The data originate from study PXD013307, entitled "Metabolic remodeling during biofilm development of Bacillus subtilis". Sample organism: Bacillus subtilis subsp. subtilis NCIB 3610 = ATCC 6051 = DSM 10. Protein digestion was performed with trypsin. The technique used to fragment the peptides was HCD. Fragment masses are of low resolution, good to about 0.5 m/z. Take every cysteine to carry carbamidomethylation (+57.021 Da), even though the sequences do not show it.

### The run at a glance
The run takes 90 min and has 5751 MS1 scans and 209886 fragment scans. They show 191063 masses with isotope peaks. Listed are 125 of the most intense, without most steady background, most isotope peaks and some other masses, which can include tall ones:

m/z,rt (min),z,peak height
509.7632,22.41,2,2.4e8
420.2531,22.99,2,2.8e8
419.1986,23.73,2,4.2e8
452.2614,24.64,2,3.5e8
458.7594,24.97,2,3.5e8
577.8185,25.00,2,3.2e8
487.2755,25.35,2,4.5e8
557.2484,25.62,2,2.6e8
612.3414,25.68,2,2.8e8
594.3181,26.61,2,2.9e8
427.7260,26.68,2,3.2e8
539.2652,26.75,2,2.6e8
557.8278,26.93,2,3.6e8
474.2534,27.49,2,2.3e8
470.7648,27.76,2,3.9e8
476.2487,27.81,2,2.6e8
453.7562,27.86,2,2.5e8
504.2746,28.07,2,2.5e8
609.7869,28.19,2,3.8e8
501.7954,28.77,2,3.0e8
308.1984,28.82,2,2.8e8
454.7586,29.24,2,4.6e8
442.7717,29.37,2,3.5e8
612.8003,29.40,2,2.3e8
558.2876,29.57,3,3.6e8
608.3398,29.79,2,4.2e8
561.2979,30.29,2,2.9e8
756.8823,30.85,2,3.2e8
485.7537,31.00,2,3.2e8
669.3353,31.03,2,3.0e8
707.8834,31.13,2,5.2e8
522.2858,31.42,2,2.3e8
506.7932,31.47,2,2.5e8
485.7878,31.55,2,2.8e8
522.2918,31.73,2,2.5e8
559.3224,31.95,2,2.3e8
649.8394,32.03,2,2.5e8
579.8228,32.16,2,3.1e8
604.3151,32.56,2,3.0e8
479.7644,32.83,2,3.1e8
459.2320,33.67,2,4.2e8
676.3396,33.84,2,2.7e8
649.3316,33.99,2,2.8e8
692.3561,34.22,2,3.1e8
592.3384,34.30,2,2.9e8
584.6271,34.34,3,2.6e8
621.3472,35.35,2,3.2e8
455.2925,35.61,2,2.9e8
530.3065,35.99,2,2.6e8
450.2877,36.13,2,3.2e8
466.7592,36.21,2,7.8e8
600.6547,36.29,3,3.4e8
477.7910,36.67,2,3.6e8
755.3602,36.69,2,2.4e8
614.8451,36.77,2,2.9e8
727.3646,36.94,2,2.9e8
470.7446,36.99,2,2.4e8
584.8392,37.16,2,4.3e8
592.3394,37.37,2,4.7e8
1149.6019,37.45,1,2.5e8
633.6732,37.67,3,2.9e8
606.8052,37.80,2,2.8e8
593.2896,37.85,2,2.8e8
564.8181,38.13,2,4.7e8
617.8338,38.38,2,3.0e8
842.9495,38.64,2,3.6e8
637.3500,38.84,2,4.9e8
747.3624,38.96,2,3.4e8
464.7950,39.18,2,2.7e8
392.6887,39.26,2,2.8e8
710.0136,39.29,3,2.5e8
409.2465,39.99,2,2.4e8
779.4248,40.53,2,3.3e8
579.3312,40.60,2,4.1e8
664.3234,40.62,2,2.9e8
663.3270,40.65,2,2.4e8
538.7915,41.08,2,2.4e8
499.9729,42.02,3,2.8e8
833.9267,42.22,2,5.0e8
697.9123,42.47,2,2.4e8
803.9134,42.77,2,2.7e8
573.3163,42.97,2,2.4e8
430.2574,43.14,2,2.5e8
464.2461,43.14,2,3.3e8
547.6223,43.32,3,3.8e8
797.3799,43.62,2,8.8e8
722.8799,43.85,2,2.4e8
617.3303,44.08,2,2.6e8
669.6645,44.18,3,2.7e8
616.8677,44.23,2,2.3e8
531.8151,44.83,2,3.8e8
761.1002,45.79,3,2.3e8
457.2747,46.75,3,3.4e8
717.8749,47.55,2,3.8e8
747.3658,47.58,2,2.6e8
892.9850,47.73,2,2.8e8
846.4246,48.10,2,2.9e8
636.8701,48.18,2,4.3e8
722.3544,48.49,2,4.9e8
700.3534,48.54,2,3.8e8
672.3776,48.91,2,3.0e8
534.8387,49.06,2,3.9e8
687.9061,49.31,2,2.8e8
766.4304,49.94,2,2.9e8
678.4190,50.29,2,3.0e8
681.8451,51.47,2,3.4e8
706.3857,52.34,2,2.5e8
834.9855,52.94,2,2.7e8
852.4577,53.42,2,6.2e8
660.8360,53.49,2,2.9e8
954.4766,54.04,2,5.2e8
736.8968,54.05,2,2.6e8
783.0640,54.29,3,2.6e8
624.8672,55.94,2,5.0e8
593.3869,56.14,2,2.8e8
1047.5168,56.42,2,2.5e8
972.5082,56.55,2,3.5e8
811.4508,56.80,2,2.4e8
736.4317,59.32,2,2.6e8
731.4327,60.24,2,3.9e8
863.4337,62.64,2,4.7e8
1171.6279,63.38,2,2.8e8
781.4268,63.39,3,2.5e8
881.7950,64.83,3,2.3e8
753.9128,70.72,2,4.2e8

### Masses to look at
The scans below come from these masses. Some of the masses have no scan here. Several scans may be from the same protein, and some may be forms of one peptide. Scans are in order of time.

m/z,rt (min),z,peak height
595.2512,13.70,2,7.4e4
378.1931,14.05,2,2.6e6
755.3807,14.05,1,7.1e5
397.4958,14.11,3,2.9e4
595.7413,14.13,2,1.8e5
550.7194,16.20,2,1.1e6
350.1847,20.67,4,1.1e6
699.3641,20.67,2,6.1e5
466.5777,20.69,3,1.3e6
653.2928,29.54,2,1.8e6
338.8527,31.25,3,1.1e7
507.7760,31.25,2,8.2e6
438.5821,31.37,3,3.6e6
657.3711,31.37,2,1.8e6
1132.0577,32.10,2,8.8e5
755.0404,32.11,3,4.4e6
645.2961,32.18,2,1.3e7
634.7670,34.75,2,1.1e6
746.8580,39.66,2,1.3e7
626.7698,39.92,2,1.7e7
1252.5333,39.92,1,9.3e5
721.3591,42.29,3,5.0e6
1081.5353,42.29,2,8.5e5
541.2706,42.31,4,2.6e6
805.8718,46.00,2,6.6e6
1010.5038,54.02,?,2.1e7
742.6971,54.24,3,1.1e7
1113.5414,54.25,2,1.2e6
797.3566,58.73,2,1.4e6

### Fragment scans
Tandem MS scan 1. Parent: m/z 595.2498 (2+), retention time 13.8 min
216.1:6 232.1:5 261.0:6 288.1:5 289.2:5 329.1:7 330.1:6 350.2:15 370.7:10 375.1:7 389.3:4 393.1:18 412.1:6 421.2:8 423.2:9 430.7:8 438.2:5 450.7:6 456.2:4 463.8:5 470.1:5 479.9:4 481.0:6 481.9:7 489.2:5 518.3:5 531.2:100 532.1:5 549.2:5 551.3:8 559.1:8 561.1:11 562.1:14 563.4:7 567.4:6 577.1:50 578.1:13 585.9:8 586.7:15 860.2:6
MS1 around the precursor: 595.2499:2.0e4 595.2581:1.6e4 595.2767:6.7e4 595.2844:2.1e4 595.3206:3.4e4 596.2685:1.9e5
Rank 1: ASMNGSHEDGGK (possible)
Fragment ions: y3 = 261.0, y9(2+) = 450.7, b6-NH3 = 531.2, b6-NH3+i = 532.1

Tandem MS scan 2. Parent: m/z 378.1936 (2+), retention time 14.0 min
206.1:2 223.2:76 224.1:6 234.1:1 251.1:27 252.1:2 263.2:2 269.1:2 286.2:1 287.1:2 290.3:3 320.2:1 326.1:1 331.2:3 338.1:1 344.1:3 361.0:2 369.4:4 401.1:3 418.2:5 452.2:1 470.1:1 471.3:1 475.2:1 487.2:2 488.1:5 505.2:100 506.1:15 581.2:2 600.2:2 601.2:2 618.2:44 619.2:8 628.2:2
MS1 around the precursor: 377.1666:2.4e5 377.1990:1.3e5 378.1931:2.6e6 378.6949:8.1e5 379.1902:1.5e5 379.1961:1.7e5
Rank 1: HISGGER (confident)
Fragment ions: a2 = 223.2, b2 = 251.1, y3-NH3 = 344.1, y3 = 361.0, y4-NH3 = 401.1, y4 = 418.2, y5-H2O = 487.2, y5-NH3 = 488.1, y5 = 505.2, y5+i = 506.1, y6-H2O = 600.2, y6 = 618.2, y6+i = 619.2

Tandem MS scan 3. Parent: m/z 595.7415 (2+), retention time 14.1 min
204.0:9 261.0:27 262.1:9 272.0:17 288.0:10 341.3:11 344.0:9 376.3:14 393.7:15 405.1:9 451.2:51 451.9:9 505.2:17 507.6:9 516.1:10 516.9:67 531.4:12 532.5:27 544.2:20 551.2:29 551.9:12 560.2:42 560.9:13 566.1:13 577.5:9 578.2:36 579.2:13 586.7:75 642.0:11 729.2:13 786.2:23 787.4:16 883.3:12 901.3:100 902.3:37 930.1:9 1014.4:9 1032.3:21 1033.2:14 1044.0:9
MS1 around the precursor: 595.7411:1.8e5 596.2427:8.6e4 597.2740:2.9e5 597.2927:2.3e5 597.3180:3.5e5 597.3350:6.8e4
Rank 1: ASMN(deam)GSHEDGGK (confident)
Fragment ions: y2 = 204.0, y3 = 261.0, b3-H2O = 272.0, y8(2+) = 393.7, b4 = 405.1, y9(2+) = 451.2, y5 = 505.2, y10(2+) = 516.9, y11(2+) = 560.2, parent-H2O(2+) = 586.7, y7 = 729.2, y8 = 786.2, y9-H2O = 883.3, y9 = 901.3, y9+i = 902.3, b9 = 930.1, y10 = 1032.3, y10+i = 1033.2

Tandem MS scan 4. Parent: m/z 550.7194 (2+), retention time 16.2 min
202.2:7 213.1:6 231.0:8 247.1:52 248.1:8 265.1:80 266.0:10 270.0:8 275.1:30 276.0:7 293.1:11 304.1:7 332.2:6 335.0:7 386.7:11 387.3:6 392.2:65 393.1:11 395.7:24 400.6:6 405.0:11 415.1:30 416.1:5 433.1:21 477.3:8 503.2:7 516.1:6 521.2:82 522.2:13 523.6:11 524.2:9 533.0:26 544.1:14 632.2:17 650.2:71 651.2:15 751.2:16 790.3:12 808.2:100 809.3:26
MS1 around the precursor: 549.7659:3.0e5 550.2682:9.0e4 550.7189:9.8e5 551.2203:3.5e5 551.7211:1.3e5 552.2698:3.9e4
Rank 1: EYGTEEGCR (confident)
Fragment ions: a2 = 265.1, b2-H2O = 275.1, b2 = 293.1, b3-H2O = 332.2, y2 = 335.0, y3 = 392.2, y3+i = 393.1, y7-H2O(2+) = 395.7, b4-H2O = 433.1, y4-H2O = 503.2, y4 = 521.2, y4+i = 522.2, y5-H2O = 632.2, y5 = 650.2, y5+i = 651.2, y6 = 751.2, y7-H2O = 790.3, y7 = 808.2, y7+i = 809.3

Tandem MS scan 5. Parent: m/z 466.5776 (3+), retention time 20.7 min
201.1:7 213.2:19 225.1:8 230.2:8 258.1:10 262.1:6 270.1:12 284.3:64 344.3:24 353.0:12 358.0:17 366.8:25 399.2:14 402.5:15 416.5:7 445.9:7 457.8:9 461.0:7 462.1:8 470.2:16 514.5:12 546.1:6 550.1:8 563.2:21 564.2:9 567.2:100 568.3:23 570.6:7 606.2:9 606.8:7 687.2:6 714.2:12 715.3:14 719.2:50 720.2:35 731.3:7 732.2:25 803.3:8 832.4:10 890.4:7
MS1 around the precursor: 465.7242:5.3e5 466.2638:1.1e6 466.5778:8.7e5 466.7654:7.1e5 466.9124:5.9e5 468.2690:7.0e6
Rank 1: WALHSHVPAHSR (confident)
Fragment ions: b2 = 258.1, y2 = 262.1, y5(2+) = 284.3, b6(2+) = 366.8, y3 = 399.2, y8(2+) = 445.9, y4 = 470.2, y9(2+) = 514.5, y5-NH3 = 550.1, y5 = 567.2, y5+i = 568.3, y10(2+) = 570.6, y11(2+) = 606.2, b6 = 732.2, y7 = 803.3, y8 = 890.4

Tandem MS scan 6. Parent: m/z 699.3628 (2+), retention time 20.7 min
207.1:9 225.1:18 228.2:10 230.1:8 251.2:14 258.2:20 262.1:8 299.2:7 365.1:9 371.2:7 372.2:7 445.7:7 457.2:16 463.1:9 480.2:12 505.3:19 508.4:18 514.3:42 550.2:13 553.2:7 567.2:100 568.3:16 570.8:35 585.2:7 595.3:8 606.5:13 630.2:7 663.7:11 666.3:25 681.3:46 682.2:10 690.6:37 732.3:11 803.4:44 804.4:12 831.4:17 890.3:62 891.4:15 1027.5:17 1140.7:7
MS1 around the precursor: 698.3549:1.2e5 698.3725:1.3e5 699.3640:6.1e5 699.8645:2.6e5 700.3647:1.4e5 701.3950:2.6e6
Same neutral mass as scan 5, in a different charge state and at about the same time. Shared peaks include that scan's y2, y5, y7, y8, y8(2+), y9(2+), y10(2+) and y11(2+).
Rank 1: WALHSHVPAHSR (confident)
Fragment ions: a2 = 230.1, b2 = 258.2, y2 = 262.1, b3 = 371.2, y8(2+) = 445.7, a4 = 480.2, y9-H2O(2+) = 505.3, y9(2+) = 514.3, y5-NH3 = 550.2, y5 = 567.2, y5+i = 568.3, y10(2+) = 570.8, b5 = 595.3, y11(2+) = 606.5, y6 = 666.3, parent-H2O(2+) = 690.6, b6 = 732.3, y7 = 803.4, y7+i = 804.4, b7 = 831.4, y8 = 890.3, y8+i = 891.4, y9 = 1027.5, y10 = 1140.7

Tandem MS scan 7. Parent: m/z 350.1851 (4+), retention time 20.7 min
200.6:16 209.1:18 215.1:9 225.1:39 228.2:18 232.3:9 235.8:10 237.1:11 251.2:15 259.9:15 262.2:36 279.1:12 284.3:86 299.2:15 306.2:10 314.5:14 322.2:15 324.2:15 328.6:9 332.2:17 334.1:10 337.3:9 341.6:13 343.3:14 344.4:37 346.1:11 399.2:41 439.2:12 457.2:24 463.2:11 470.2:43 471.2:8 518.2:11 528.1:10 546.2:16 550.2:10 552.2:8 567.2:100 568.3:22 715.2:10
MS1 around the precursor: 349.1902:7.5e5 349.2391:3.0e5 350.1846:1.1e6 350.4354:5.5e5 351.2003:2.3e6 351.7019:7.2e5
The same neutral mass as scan 5, at another charge and at about the same time. Shared peaks include that scan's y2, y3, y4, y5 and y5(2+).
Rank 1: WALHSHVPAHSR (confident)
Fragment ions: y4(2+) = 235.8, y2 = 262.2, y5(2+) = 284.3, y6(2+) or b9(3+) = 334.1, y9(3+) or a3 = 343.3, y3 = 399.2, y4 = 470.2, y4+i = 471.2, y5 = 567.2, y5+i = 568.3

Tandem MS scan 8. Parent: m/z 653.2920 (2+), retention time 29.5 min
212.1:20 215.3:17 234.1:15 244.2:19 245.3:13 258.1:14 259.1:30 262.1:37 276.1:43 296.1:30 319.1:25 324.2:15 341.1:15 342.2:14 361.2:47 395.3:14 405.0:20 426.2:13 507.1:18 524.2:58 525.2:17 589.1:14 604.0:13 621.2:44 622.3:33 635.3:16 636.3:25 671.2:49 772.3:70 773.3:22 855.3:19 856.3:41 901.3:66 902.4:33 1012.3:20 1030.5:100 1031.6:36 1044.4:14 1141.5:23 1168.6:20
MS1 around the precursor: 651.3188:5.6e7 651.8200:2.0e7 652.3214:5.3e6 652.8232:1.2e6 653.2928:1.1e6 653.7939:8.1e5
Rank 1: M(ox)QEETFYSVR (confident)
Fragment ions: b2-H2O = 258.1, b2 = 276.1, y3 = 361.2, b3 = 405.0, y4 = 524.2, y4+i = 525.2, y5 = 671.2, y6 = 772.3, y6+i = 773.3, y7 = 901.3, y7+i = 902.4, y8-H2O = 1012.3, y8 = 1030.5, y8+i = 1031.6, y9-NH3 = 1141.5

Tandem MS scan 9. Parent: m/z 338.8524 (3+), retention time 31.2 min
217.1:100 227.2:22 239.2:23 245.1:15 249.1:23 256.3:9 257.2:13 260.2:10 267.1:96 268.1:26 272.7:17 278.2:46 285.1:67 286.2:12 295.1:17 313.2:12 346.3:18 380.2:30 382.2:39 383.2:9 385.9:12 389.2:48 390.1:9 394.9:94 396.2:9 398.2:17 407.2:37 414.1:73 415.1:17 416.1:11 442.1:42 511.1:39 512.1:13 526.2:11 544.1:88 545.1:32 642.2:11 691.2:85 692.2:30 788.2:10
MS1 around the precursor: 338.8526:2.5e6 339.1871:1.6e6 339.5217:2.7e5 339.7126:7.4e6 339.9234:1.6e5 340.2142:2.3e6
Rank 1: LIPFHEMK (confident)
Fragment ions: b2 = 227.2, y2-H2O = 260.2, y4(2+) = 272.7, y2 = 278.2, y5(2+) = 346.3, y6(2+) = 394.9, y3 = 407.2, y4-H2O = 526.2, y4 = 544.1, y4+i = 545.1, y5 = 691.2, y5+i = 692.2, y6 = 788.2

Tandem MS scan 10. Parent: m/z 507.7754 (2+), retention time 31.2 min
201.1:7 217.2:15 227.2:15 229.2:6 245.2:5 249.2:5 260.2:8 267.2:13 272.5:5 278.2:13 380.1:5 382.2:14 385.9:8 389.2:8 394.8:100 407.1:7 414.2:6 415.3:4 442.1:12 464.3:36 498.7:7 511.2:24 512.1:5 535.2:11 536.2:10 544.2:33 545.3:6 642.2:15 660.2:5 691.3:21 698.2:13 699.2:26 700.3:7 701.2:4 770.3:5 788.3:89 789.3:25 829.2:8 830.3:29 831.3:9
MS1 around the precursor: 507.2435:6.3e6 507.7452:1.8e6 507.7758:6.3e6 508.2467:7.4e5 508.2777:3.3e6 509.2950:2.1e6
Same neutral mass as scan 9, at another charge and at about the same time. Shared peaks include scan 9's b2, y2, y3, y4, y4(2+), y5, y6 and y6(2+).
Rank 1: LIPFHEMK (confident)
Fragment ions: b2 = 227.2, y4(2+) = 272.5, y2 = 278.2, y3-H2O = 389.2, y6(2+) = 394.8, y3 = 407.1, y7-H2O(2+) = 442.1, parent-H2O(2+) = 498.7, y4 = 544.2, y4+i = 545.3, y5 = 691.3, y6-H2O = 770.3, y6 = 788.3, y6+i = 789.3

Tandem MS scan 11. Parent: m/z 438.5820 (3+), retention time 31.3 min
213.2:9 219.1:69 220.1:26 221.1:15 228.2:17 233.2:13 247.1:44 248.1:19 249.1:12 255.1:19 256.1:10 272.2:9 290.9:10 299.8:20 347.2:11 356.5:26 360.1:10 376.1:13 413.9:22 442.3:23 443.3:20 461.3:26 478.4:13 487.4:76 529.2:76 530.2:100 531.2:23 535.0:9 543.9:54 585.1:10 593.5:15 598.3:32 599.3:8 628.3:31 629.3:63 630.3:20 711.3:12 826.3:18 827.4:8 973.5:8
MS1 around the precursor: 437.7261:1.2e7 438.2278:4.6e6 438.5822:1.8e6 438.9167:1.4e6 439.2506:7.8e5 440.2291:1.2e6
Rank 1: GAVLFDIHTGKR (confident)
Fragment ions: b3 = 228.2, y5(2+) = 299.8, y6(2+) = 356.5, y3 = 360.1, y7(2+) = 413.9, y4 = 461.3, y8(2+) = 487.4, y9-H2O(2+) = 535.0, y9(2+) = 543.9, y10(2+) = 593.5, y5 = 598.3, y5+i = 599.3, y11(2+) = 629.3, y6 = 711.3, y7 = 826.3, y7+i = 827.4, y8 = 973.5

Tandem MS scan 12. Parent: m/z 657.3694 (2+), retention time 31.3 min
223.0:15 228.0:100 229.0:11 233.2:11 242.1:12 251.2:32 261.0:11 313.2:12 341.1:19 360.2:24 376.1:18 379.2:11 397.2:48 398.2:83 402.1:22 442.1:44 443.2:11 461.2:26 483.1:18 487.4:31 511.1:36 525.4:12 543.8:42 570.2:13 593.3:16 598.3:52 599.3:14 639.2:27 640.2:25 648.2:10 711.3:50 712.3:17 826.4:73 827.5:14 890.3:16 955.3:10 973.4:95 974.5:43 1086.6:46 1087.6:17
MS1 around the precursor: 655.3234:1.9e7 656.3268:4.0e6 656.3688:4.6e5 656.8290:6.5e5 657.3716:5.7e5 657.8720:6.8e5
The same neutral mass as scan 11, at another charge and at about the same time. Recurring here: that scan's y4, y5, y6, y7, y8, y8(2+), y9(2+) and y10(2+).
Rank 1: GAVLFDIHTGKR (confident)
Fragment ions: b3 = 228.0, a4 = 313.2, b4 = 341.1, y3 = 360.2, y4 = 461.2, y8(2+) = 487.4, y9(2+) = 543.8, y10(2+) = 593.3, y5 = 598.3, y5+i = 599.3, parent-H2O(2+) = 648.2, y6 = 711.3, y6+i = 712.3, y7 = 826.4, y7+i = 827.5, y8 = 973.4, y8+i = 974.5, y9 = 1086.6, y9+i = 1087.6

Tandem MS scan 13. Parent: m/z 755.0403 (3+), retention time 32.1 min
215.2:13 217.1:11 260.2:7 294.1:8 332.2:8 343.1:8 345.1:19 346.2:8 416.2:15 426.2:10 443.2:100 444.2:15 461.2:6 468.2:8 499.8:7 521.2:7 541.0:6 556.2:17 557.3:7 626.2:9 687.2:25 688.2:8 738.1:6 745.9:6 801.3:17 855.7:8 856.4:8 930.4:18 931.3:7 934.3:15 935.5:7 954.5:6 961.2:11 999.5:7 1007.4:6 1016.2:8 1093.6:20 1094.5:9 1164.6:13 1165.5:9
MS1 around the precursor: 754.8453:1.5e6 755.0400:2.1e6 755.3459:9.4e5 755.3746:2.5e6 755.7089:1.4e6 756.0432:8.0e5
Rank 1: TIQPLPVHTNEVSCPEEGQK (probable)
Fragment ions: b2 = 215.2, y3 = 332.2, b3 = 343.1, y4-H2O = 443.2, y4-H2O+i = 444.2, y4 = 461.2, y8(2+) = 468.2, y6 = 687.2, y6+i = 688.2, y15(2+) = 855.7, y8 = 934.3, y8+i = 935.5, y17(2+) = 961.2

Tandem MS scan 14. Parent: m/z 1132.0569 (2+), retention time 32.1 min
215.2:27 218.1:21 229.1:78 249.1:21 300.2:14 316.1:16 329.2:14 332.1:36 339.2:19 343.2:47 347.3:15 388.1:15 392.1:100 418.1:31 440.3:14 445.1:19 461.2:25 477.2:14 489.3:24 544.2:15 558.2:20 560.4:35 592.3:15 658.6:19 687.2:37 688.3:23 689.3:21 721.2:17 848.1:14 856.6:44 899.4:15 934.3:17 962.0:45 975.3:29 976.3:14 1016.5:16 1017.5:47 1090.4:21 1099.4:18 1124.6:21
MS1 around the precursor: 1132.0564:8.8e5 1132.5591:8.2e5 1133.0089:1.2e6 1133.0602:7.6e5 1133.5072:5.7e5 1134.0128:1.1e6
The same neutral mass as scan 13, at another charge and at about the same time. Recurring here: that scan's b2, b3, y3, y4, y6 and y8.
Rank 1: TIQPLPVHTNEVSCPEEGQK (probable)
Fragment ions: b2 = 215.2, y3 = 332.1, b3 = 343.2, b4 = 440.3, y4 = 461.2, y6 = 687.2, y8 = 934.3

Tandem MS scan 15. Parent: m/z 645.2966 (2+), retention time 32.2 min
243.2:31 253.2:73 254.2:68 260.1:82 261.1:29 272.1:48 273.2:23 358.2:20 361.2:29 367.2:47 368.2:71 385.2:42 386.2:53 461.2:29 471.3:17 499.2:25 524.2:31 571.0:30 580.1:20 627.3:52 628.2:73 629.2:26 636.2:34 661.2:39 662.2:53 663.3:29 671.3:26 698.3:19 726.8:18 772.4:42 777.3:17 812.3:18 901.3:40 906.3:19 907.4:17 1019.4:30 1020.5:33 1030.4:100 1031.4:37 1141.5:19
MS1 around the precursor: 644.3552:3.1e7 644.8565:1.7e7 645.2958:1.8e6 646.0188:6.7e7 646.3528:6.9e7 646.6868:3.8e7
Against scan 8, the neutral mass is about 15.99 Da lighter. Shared peaks include that scan's y4, y5, y6, y7 and y8. Moved by the same mass: that scan's b2 to 260.1.
Rank 1: MQEETFYSVR (confident)
Fragment ions: b2 = 260.1, y3 or a3 = 361.2, y4 = 524.2, y9(2+) = 580.1, parent-H2O(2+) = 636.2, y5 = 671.3, y6 = 772.4, y7 = 901.3, y8 = 1030.4, y8+i = 1031.4, y9-NH3 = 1141.5

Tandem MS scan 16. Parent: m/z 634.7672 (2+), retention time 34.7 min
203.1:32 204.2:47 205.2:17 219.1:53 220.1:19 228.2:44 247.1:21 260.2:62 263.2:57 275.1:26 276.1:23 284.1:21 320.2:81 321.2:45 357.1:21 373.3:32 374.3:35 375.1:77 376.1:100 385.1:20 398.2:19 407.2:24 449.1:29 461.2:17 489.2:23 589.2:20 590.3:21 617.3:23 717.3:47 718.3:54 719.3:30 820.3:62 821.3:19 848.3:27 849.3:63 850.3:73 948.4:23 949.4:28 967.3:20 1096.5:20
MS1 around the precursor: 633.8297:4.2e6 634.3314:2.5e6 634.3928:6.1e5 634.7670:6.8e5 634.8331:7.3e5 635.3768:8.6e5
Rank 1: M(ox)DWPDANFEK (probable)
Fragment ions: b2 = 263.2, b3 = 449.1, y5-H2O = 590.3, y7 = 820.3, y7+i = 821.3

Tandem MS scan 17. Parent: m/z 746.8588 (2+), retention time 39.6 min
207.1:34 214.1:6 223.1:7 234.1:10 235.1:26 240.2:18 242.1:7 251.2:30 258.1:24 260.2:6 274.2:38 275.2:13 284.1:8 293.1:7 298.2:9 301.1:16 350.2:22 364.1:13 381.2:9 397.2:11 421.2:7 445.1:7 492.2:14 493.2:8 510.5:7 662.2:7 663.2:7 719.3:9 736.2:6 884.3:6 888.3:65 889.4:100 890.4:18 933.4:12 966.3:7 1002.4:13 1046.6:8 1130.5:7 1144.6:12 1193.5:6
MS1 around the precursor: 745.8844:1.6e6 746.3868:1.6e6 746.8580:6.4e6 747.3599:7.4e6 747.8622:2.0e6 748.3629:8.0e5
Rank 1: AYEQIPEWSDVR (confident)
Fragment ions: a2 = 207.1, b2 = 235.1, y2 = 274.2, b3 = 364.1, b4 = 492.2, y5 = 662.2, y7 = 888.3

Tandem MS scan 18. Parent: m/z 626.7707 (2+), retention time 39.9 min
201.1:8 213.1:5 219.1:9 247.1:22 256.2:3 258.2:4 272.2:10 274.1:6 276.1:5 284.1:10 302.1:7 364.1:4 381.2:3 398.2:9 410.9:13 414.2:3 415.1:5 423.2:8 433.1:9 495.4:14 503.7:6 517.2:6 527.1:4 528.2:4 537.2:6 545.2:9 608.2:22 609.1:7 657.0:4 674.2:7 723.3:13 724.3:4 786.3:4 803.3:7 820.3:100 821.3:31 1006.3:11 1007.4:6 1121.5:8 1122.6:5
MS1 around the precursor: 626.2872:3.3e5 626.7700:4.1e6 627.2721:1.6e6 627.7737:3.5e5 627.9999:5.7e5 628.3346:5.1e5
Relative to scan 16, this peptide measures about 15.99 Da lighter. Recurring here: that scan's y7. Shifted by that mass: that scan's b2 to 247.1, b3 to 433.1.
Rank 1: MDWPDANFEK (confident)
Fragment ions: a2 = 219.1, b2 = 247.1, y2-H2O = 258.2, y2 = 276.1, y7(2+) = 410.9, b3-H2O = 415.1, y3 = 423.2, b3 = 433.1, y8(2+) = 503.7, y4 = 537.2, y5 = 608.2, y5+i = 609.1, y6 = 723.3, y6+i = 724.3, y7-NH3 = 803.3, y7 = 820.3, y7+i = 821.3, y8 = 1006.3, y8+i = 1007.4, y9 = 1121.5, y9+i = 1122.6

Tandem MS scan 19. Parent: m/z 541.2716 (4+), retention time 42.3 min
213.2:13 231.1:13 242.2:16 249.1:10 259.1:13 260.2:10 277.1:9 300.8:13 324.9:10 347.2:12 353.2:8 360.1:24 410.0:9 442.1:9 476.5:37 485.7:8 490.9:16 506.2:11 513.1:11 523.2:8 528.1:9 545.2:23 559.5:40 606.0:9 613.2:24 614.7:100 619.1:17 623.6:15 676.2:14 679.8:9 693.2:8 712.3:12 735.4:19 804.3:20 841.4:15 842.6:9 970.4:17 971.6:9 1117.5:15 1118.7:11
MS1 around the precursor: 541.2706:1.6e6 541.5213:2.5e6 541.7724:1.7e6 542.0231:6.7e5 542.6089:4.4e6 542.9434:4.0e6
Rank 1: GKPDFMQIQFEEVHESIK (confident)
Fragment ions: y2-H2O = 242.2, y2 = 260.2, y3 = 347.2, y8(2+) = 485.7, b9(2+) = 523.2, b5-NH3 = 528.1, b5 = 545.2, y9(2+) = 559.5, b15(3+) = 606.0, y5 = 613.2, y10-H2O(2+) or y10-NH3(2+) = 614.7, y10(2+) = 623.6, b6 = 676.2, y11(2+) = 679.8, y6 = 712.3, b7 = 804.3, y7 = 841.4, y8 = 970.4, y8+i = 971.6, y9 = 1117.5, y9+i = 1118.7

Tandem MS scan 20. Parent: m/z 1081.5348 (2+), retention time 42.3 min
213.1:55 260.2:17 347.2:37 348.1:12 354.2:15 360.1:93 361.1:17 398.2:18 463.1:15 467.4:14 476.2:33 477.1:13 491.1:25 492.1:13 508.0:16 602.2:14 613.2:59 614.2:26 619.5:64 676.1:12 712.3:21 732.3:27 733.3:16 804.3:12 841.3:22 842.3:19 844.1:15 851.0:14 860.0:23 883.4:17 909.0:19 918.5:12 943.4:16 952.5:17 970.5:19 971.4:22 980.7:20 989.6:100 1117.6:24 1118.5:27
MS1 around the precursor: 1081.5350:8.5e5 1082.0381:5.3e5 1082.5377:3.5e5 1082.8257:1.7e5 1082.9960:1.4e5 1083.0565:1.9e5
The same neutral mass as scan 19, in a different charge state and at about the same time. Shared peaks include scan 19's b7, y2, y3, y5, y6, y7, y8 and y9.
Rank 1: GKPDFMQIQFEEVHESIK (confident)
Fragment ions: y2 = 260.2, y3 = 347.2, b4 = 398.2, y4 = 476.2, y4+i = 477.1, y5 = 613.2, y5+i = 614.2, b6 = 676.1, y6 = 712.3, b7 = 804.3, y7 = 841.3, b14(2+) = 844.1, y8 = 970.5, y9 = 1117.6

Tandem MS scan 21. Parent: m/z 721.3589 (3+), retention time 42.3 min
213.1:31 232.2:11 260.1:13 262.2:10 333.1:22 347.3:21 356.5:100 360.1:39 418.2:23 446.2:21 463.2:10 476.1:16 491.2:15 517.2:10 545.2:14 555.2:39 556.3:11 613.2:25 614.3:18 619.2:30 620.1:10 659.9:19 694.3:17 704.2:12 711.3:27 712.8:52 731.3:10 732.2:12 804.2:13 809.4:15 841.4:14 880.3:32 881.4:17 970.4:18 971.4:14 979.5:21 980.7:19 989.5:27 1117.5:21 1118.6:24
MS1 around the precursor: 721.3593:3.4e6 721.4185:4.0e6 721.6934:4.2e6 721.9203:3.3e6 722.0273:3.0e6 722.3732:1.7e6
The same neutral mass as scan 20, in a different charge state and at about the same time. Shared peaks include scan 20's b7, y2, y3, y4, y5, y7, y8 and y9.
Rank 1: GKPDFMQIQFEEVHESIK (confident)
Fragment ions: y2 = 260.1, y3 = 347.3, y6(2+) = 356.5, y4 = 476.1, a5 = 517.2, b5 = 545.2, y5 = 613.2, y16(3+) = 659.9, y6-H2O = 694.3, b7 = 804.2, y13(2+) = 809.4, y7 = 841.4, y8 = 970.4, y16(2+) = 989.5, y9 = 1117.5

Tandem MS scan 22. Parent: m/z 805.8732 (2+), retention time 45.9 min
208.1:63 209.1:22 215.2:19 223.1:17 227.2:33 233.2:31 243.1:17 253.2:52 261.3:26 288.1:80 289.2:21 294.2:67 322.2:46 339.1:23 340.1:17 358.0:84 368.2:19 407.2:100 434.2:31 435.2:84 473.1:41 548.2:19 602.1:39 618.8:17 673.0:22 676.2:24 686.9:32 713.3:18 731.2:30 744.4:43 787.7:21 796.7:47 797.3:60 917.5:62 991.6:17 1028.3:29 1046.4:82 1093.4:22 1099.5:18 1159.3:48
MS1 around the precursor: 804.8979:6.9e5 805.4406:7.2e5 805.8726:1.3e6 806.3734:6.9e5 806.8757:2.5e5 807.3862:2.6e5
Rank 1: QPILIEWEEDHDS (confident)
Fragment ions: b2-H2O = 208.1, b3-NH3 = 322.2, b3 = 339.1, y3 = 358.0, b4-H2O = 434.2, b4-NH3 = 435.2, y4 = 473.1, b5-NH3 = 548.2, y5 = 602.1, y6-H2O = 713.3, y6 = 731.2, parent-H2O(2+) = 797.3, y8-H2O = 1028.3, y8 = 1046.4, y9 = 1159.3

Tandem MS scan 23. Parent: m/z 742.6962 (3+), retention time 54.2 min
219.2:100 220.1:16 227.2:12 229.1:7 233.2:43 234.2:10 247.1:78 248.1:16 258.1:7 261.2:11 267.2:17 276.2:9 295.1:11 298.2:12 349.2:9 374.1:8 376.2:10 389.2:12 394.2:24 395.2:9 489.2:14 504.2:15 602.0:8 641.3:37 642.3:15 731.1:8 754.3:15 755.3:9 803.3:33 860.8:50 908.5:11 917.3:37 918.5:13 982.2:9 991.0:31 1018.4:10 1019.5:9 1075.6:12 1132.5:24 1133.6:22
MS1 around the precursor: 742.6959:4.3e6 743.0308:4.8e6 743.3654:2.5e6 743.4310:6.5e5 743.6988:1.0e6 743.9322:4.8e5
Rank 1: VFFIDGSNDVNTYIHDLEK (confident)
Fragment ions: a2 = 219.2, b2-H2O = 229.1, b2 = 247.1, y2-H2O = 258.1, y2 = 276.2, b3-H2O = 376.2, y3 = 389.2, b3 = 394.2, b3+i = 395.2, b4-H2O or b9-H2O(2+) = 489.2, y4 = 504.2, y5 = 641.3, y5+i = 642.3, y12(2+) = 731.1, y6 = 754.3, y6+i = 755.3, y14(2+) = 803.3, y15(2+) = 860.8, y7 or y16(2+) = 917.3, y17(2+) = 991.0, y8 = 1018.4, y9 = 1132.5

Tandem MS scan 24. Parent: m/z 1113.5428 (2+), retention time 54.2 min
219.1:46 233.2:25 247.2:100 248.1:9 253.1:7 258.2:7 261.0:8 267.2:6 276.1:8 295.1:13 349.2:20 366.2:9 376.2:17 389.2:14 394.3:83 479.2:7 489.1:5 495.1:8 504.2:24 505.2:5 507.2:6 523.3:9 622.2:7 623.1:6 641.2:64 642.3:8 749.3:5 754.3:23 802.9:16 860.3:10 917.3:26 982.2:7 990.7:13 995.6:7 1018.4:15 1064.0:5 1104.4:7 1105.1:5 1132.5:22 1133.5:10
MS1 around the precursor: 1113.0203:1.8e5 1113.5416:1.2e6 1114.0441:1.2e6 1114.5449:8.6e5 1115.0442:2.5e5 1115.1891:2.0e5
Same neutral mass as scan 23, in a different charge state and at about the same time. Recurring here: that scan's y3, y4, y5, y6, y8, y9, y14(2+) and y17(2+).
Rank 1: VFFIDGSNDVNTYIHDLEK (confident)
Fragment ions: a2 = 219.1, b2 = 247.2, y2-H2O = 258.2, y2 = 276.1, a3 = 366.2, b3-H2O = 376.2, y3 = 389.2, b3 = 394.3, a4 = 479.2, b4-H2O = 489.1, y4 = 504.2, y4+i = 505.2, b4 = 507.2, b5 = 622.2, y5 = 641.2, y5+i = 642.3, b7-NH3 = 749.3, y6 = 754.3, y14(2+) = 802.9, y15(2+) = 860.3, y7 = 917.3, y17(2+) = 990.7, b9 = 995.6, y8 = 1018.4, y18(2+) = 1064.0, parent-H2O(2+) = 1104.4, y9 = 1132.5, y9+i = 1133.5

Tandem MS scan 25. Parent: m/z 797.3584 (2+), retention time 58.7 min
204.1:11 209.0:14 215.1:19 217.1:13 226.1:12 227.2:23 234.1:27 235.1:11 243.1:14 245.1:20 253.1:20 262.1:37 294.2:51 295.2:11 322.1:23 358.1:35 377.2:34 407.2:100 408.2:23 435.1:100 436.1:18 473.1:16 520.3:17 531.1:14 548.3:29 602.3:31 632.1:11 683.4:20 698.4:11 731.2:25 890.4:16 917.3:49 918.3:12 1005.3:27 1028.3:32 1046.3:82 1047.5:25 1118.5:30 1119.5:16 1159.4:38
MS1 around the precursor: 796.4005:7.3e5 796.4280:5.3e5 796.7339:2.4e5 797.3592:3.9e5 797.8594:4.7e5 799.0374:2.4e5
Relative to scan 22, this peptide measures about 17.03 Da lighter. The peaks in common include that scan's y3, y4, y5, y6, y8 and y9. Shifted by that mass: that scan's b3 to 322.1.
Rank 1: (pyro)-QPILIEWEEDHDS (confident)
Fragment ions: b2 = 209.0, a3 = 294.2, b3 = 322.1, y3 = 358.1, a4 = 407.2, b4 = 435.1, b4+i = 436.1, y4 = 473.1, a5 = 520.3, b5 = 548.3, y5 = 602.3, y6 = 731.2, y7 = 917.3, y7+i = 918.3, y8 = 1046.3, y8+i = 1047.5, y9 = 1159.4

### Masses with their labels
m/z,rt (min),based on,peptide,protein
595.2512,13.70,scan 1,ASMNGSHEDGGK (uncertain),"bioW, if the peptide is right"
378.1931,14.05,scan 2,HISGGER,bioW
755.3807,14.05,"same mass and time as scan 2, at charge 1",HISGGER,bioW
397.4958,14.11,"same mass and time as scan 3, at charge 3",ASMN(deam)GSHEDGGK,bioW
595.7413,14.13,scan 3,ASMN(deam)GSHEDGGK,bioW
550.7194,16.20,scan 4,EYGTEEGCR,bioW
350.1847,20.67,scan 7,WALHSHVPAHSR,bioW
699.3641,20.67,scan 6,WALHSHVPAHSR,bioW
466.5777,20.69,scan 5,WALHSHVPAHSR,bioW
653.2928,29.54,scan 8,M(ox)QEETFYSVR,bioW
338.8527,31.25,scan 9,LIPFHEMK,bioW
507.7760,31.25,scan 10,LIPFHEMK,bioW
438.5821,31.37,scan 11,GAVLFDIHTGKR,bioW
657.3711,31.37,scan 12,GAVLFDIHTGKR,bioW
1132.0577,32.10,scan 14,TIQPLPVHTNEVSCPEEGQK,bioW
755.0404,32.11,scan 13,TIQPLPVHTNEVSCPEEGQK,bioW
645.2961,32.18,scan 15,MQEETFYSVR,bioW
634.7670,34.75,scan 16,M(ox)DWPDANFEK,bioW
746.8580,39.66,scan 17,AYEQIPEWSDVR,bioW
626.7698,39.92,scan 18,MDWPDANFEK,bioW
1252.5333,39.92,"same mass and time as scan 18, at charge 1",MDWPDANFEK,bioW
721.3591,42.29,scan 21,GKPDFMQIQFEEVHESIK,bioW
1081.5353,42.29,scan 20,GKPDFMQIQFEEVHESIK,bioW
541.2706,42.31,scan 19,GKPDFMQIQFEEVHESIK,bioW
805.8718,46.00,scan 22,QPILIEWEEDHDS,bioW
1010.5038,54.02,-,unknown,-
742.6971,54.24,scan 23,VFFIDGSNDVNTYIHDLEK,bioW
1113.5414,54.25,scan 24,VFFIDGSNDVNTYIHDLEK,bioW
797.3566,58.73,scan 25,(pyro)-QPILIEWEEDHDS,bioW

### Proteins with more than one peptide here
- Scans 2, 3, 4, 5, 6, 7, 8, 9, 10, 11, 12, 13, 14, 15, 16, 17, 18, 19, 20, 21, 22, 23, 24 and 25: 13 peptides of 6-carboxyhexanoate--CoA ligase (bioW, P53559). These scans cover residues 2-11, 14-40, 56-93, 112-135, 149-170 and 219-259 of its 259 residues. Scan 1 may belong here too.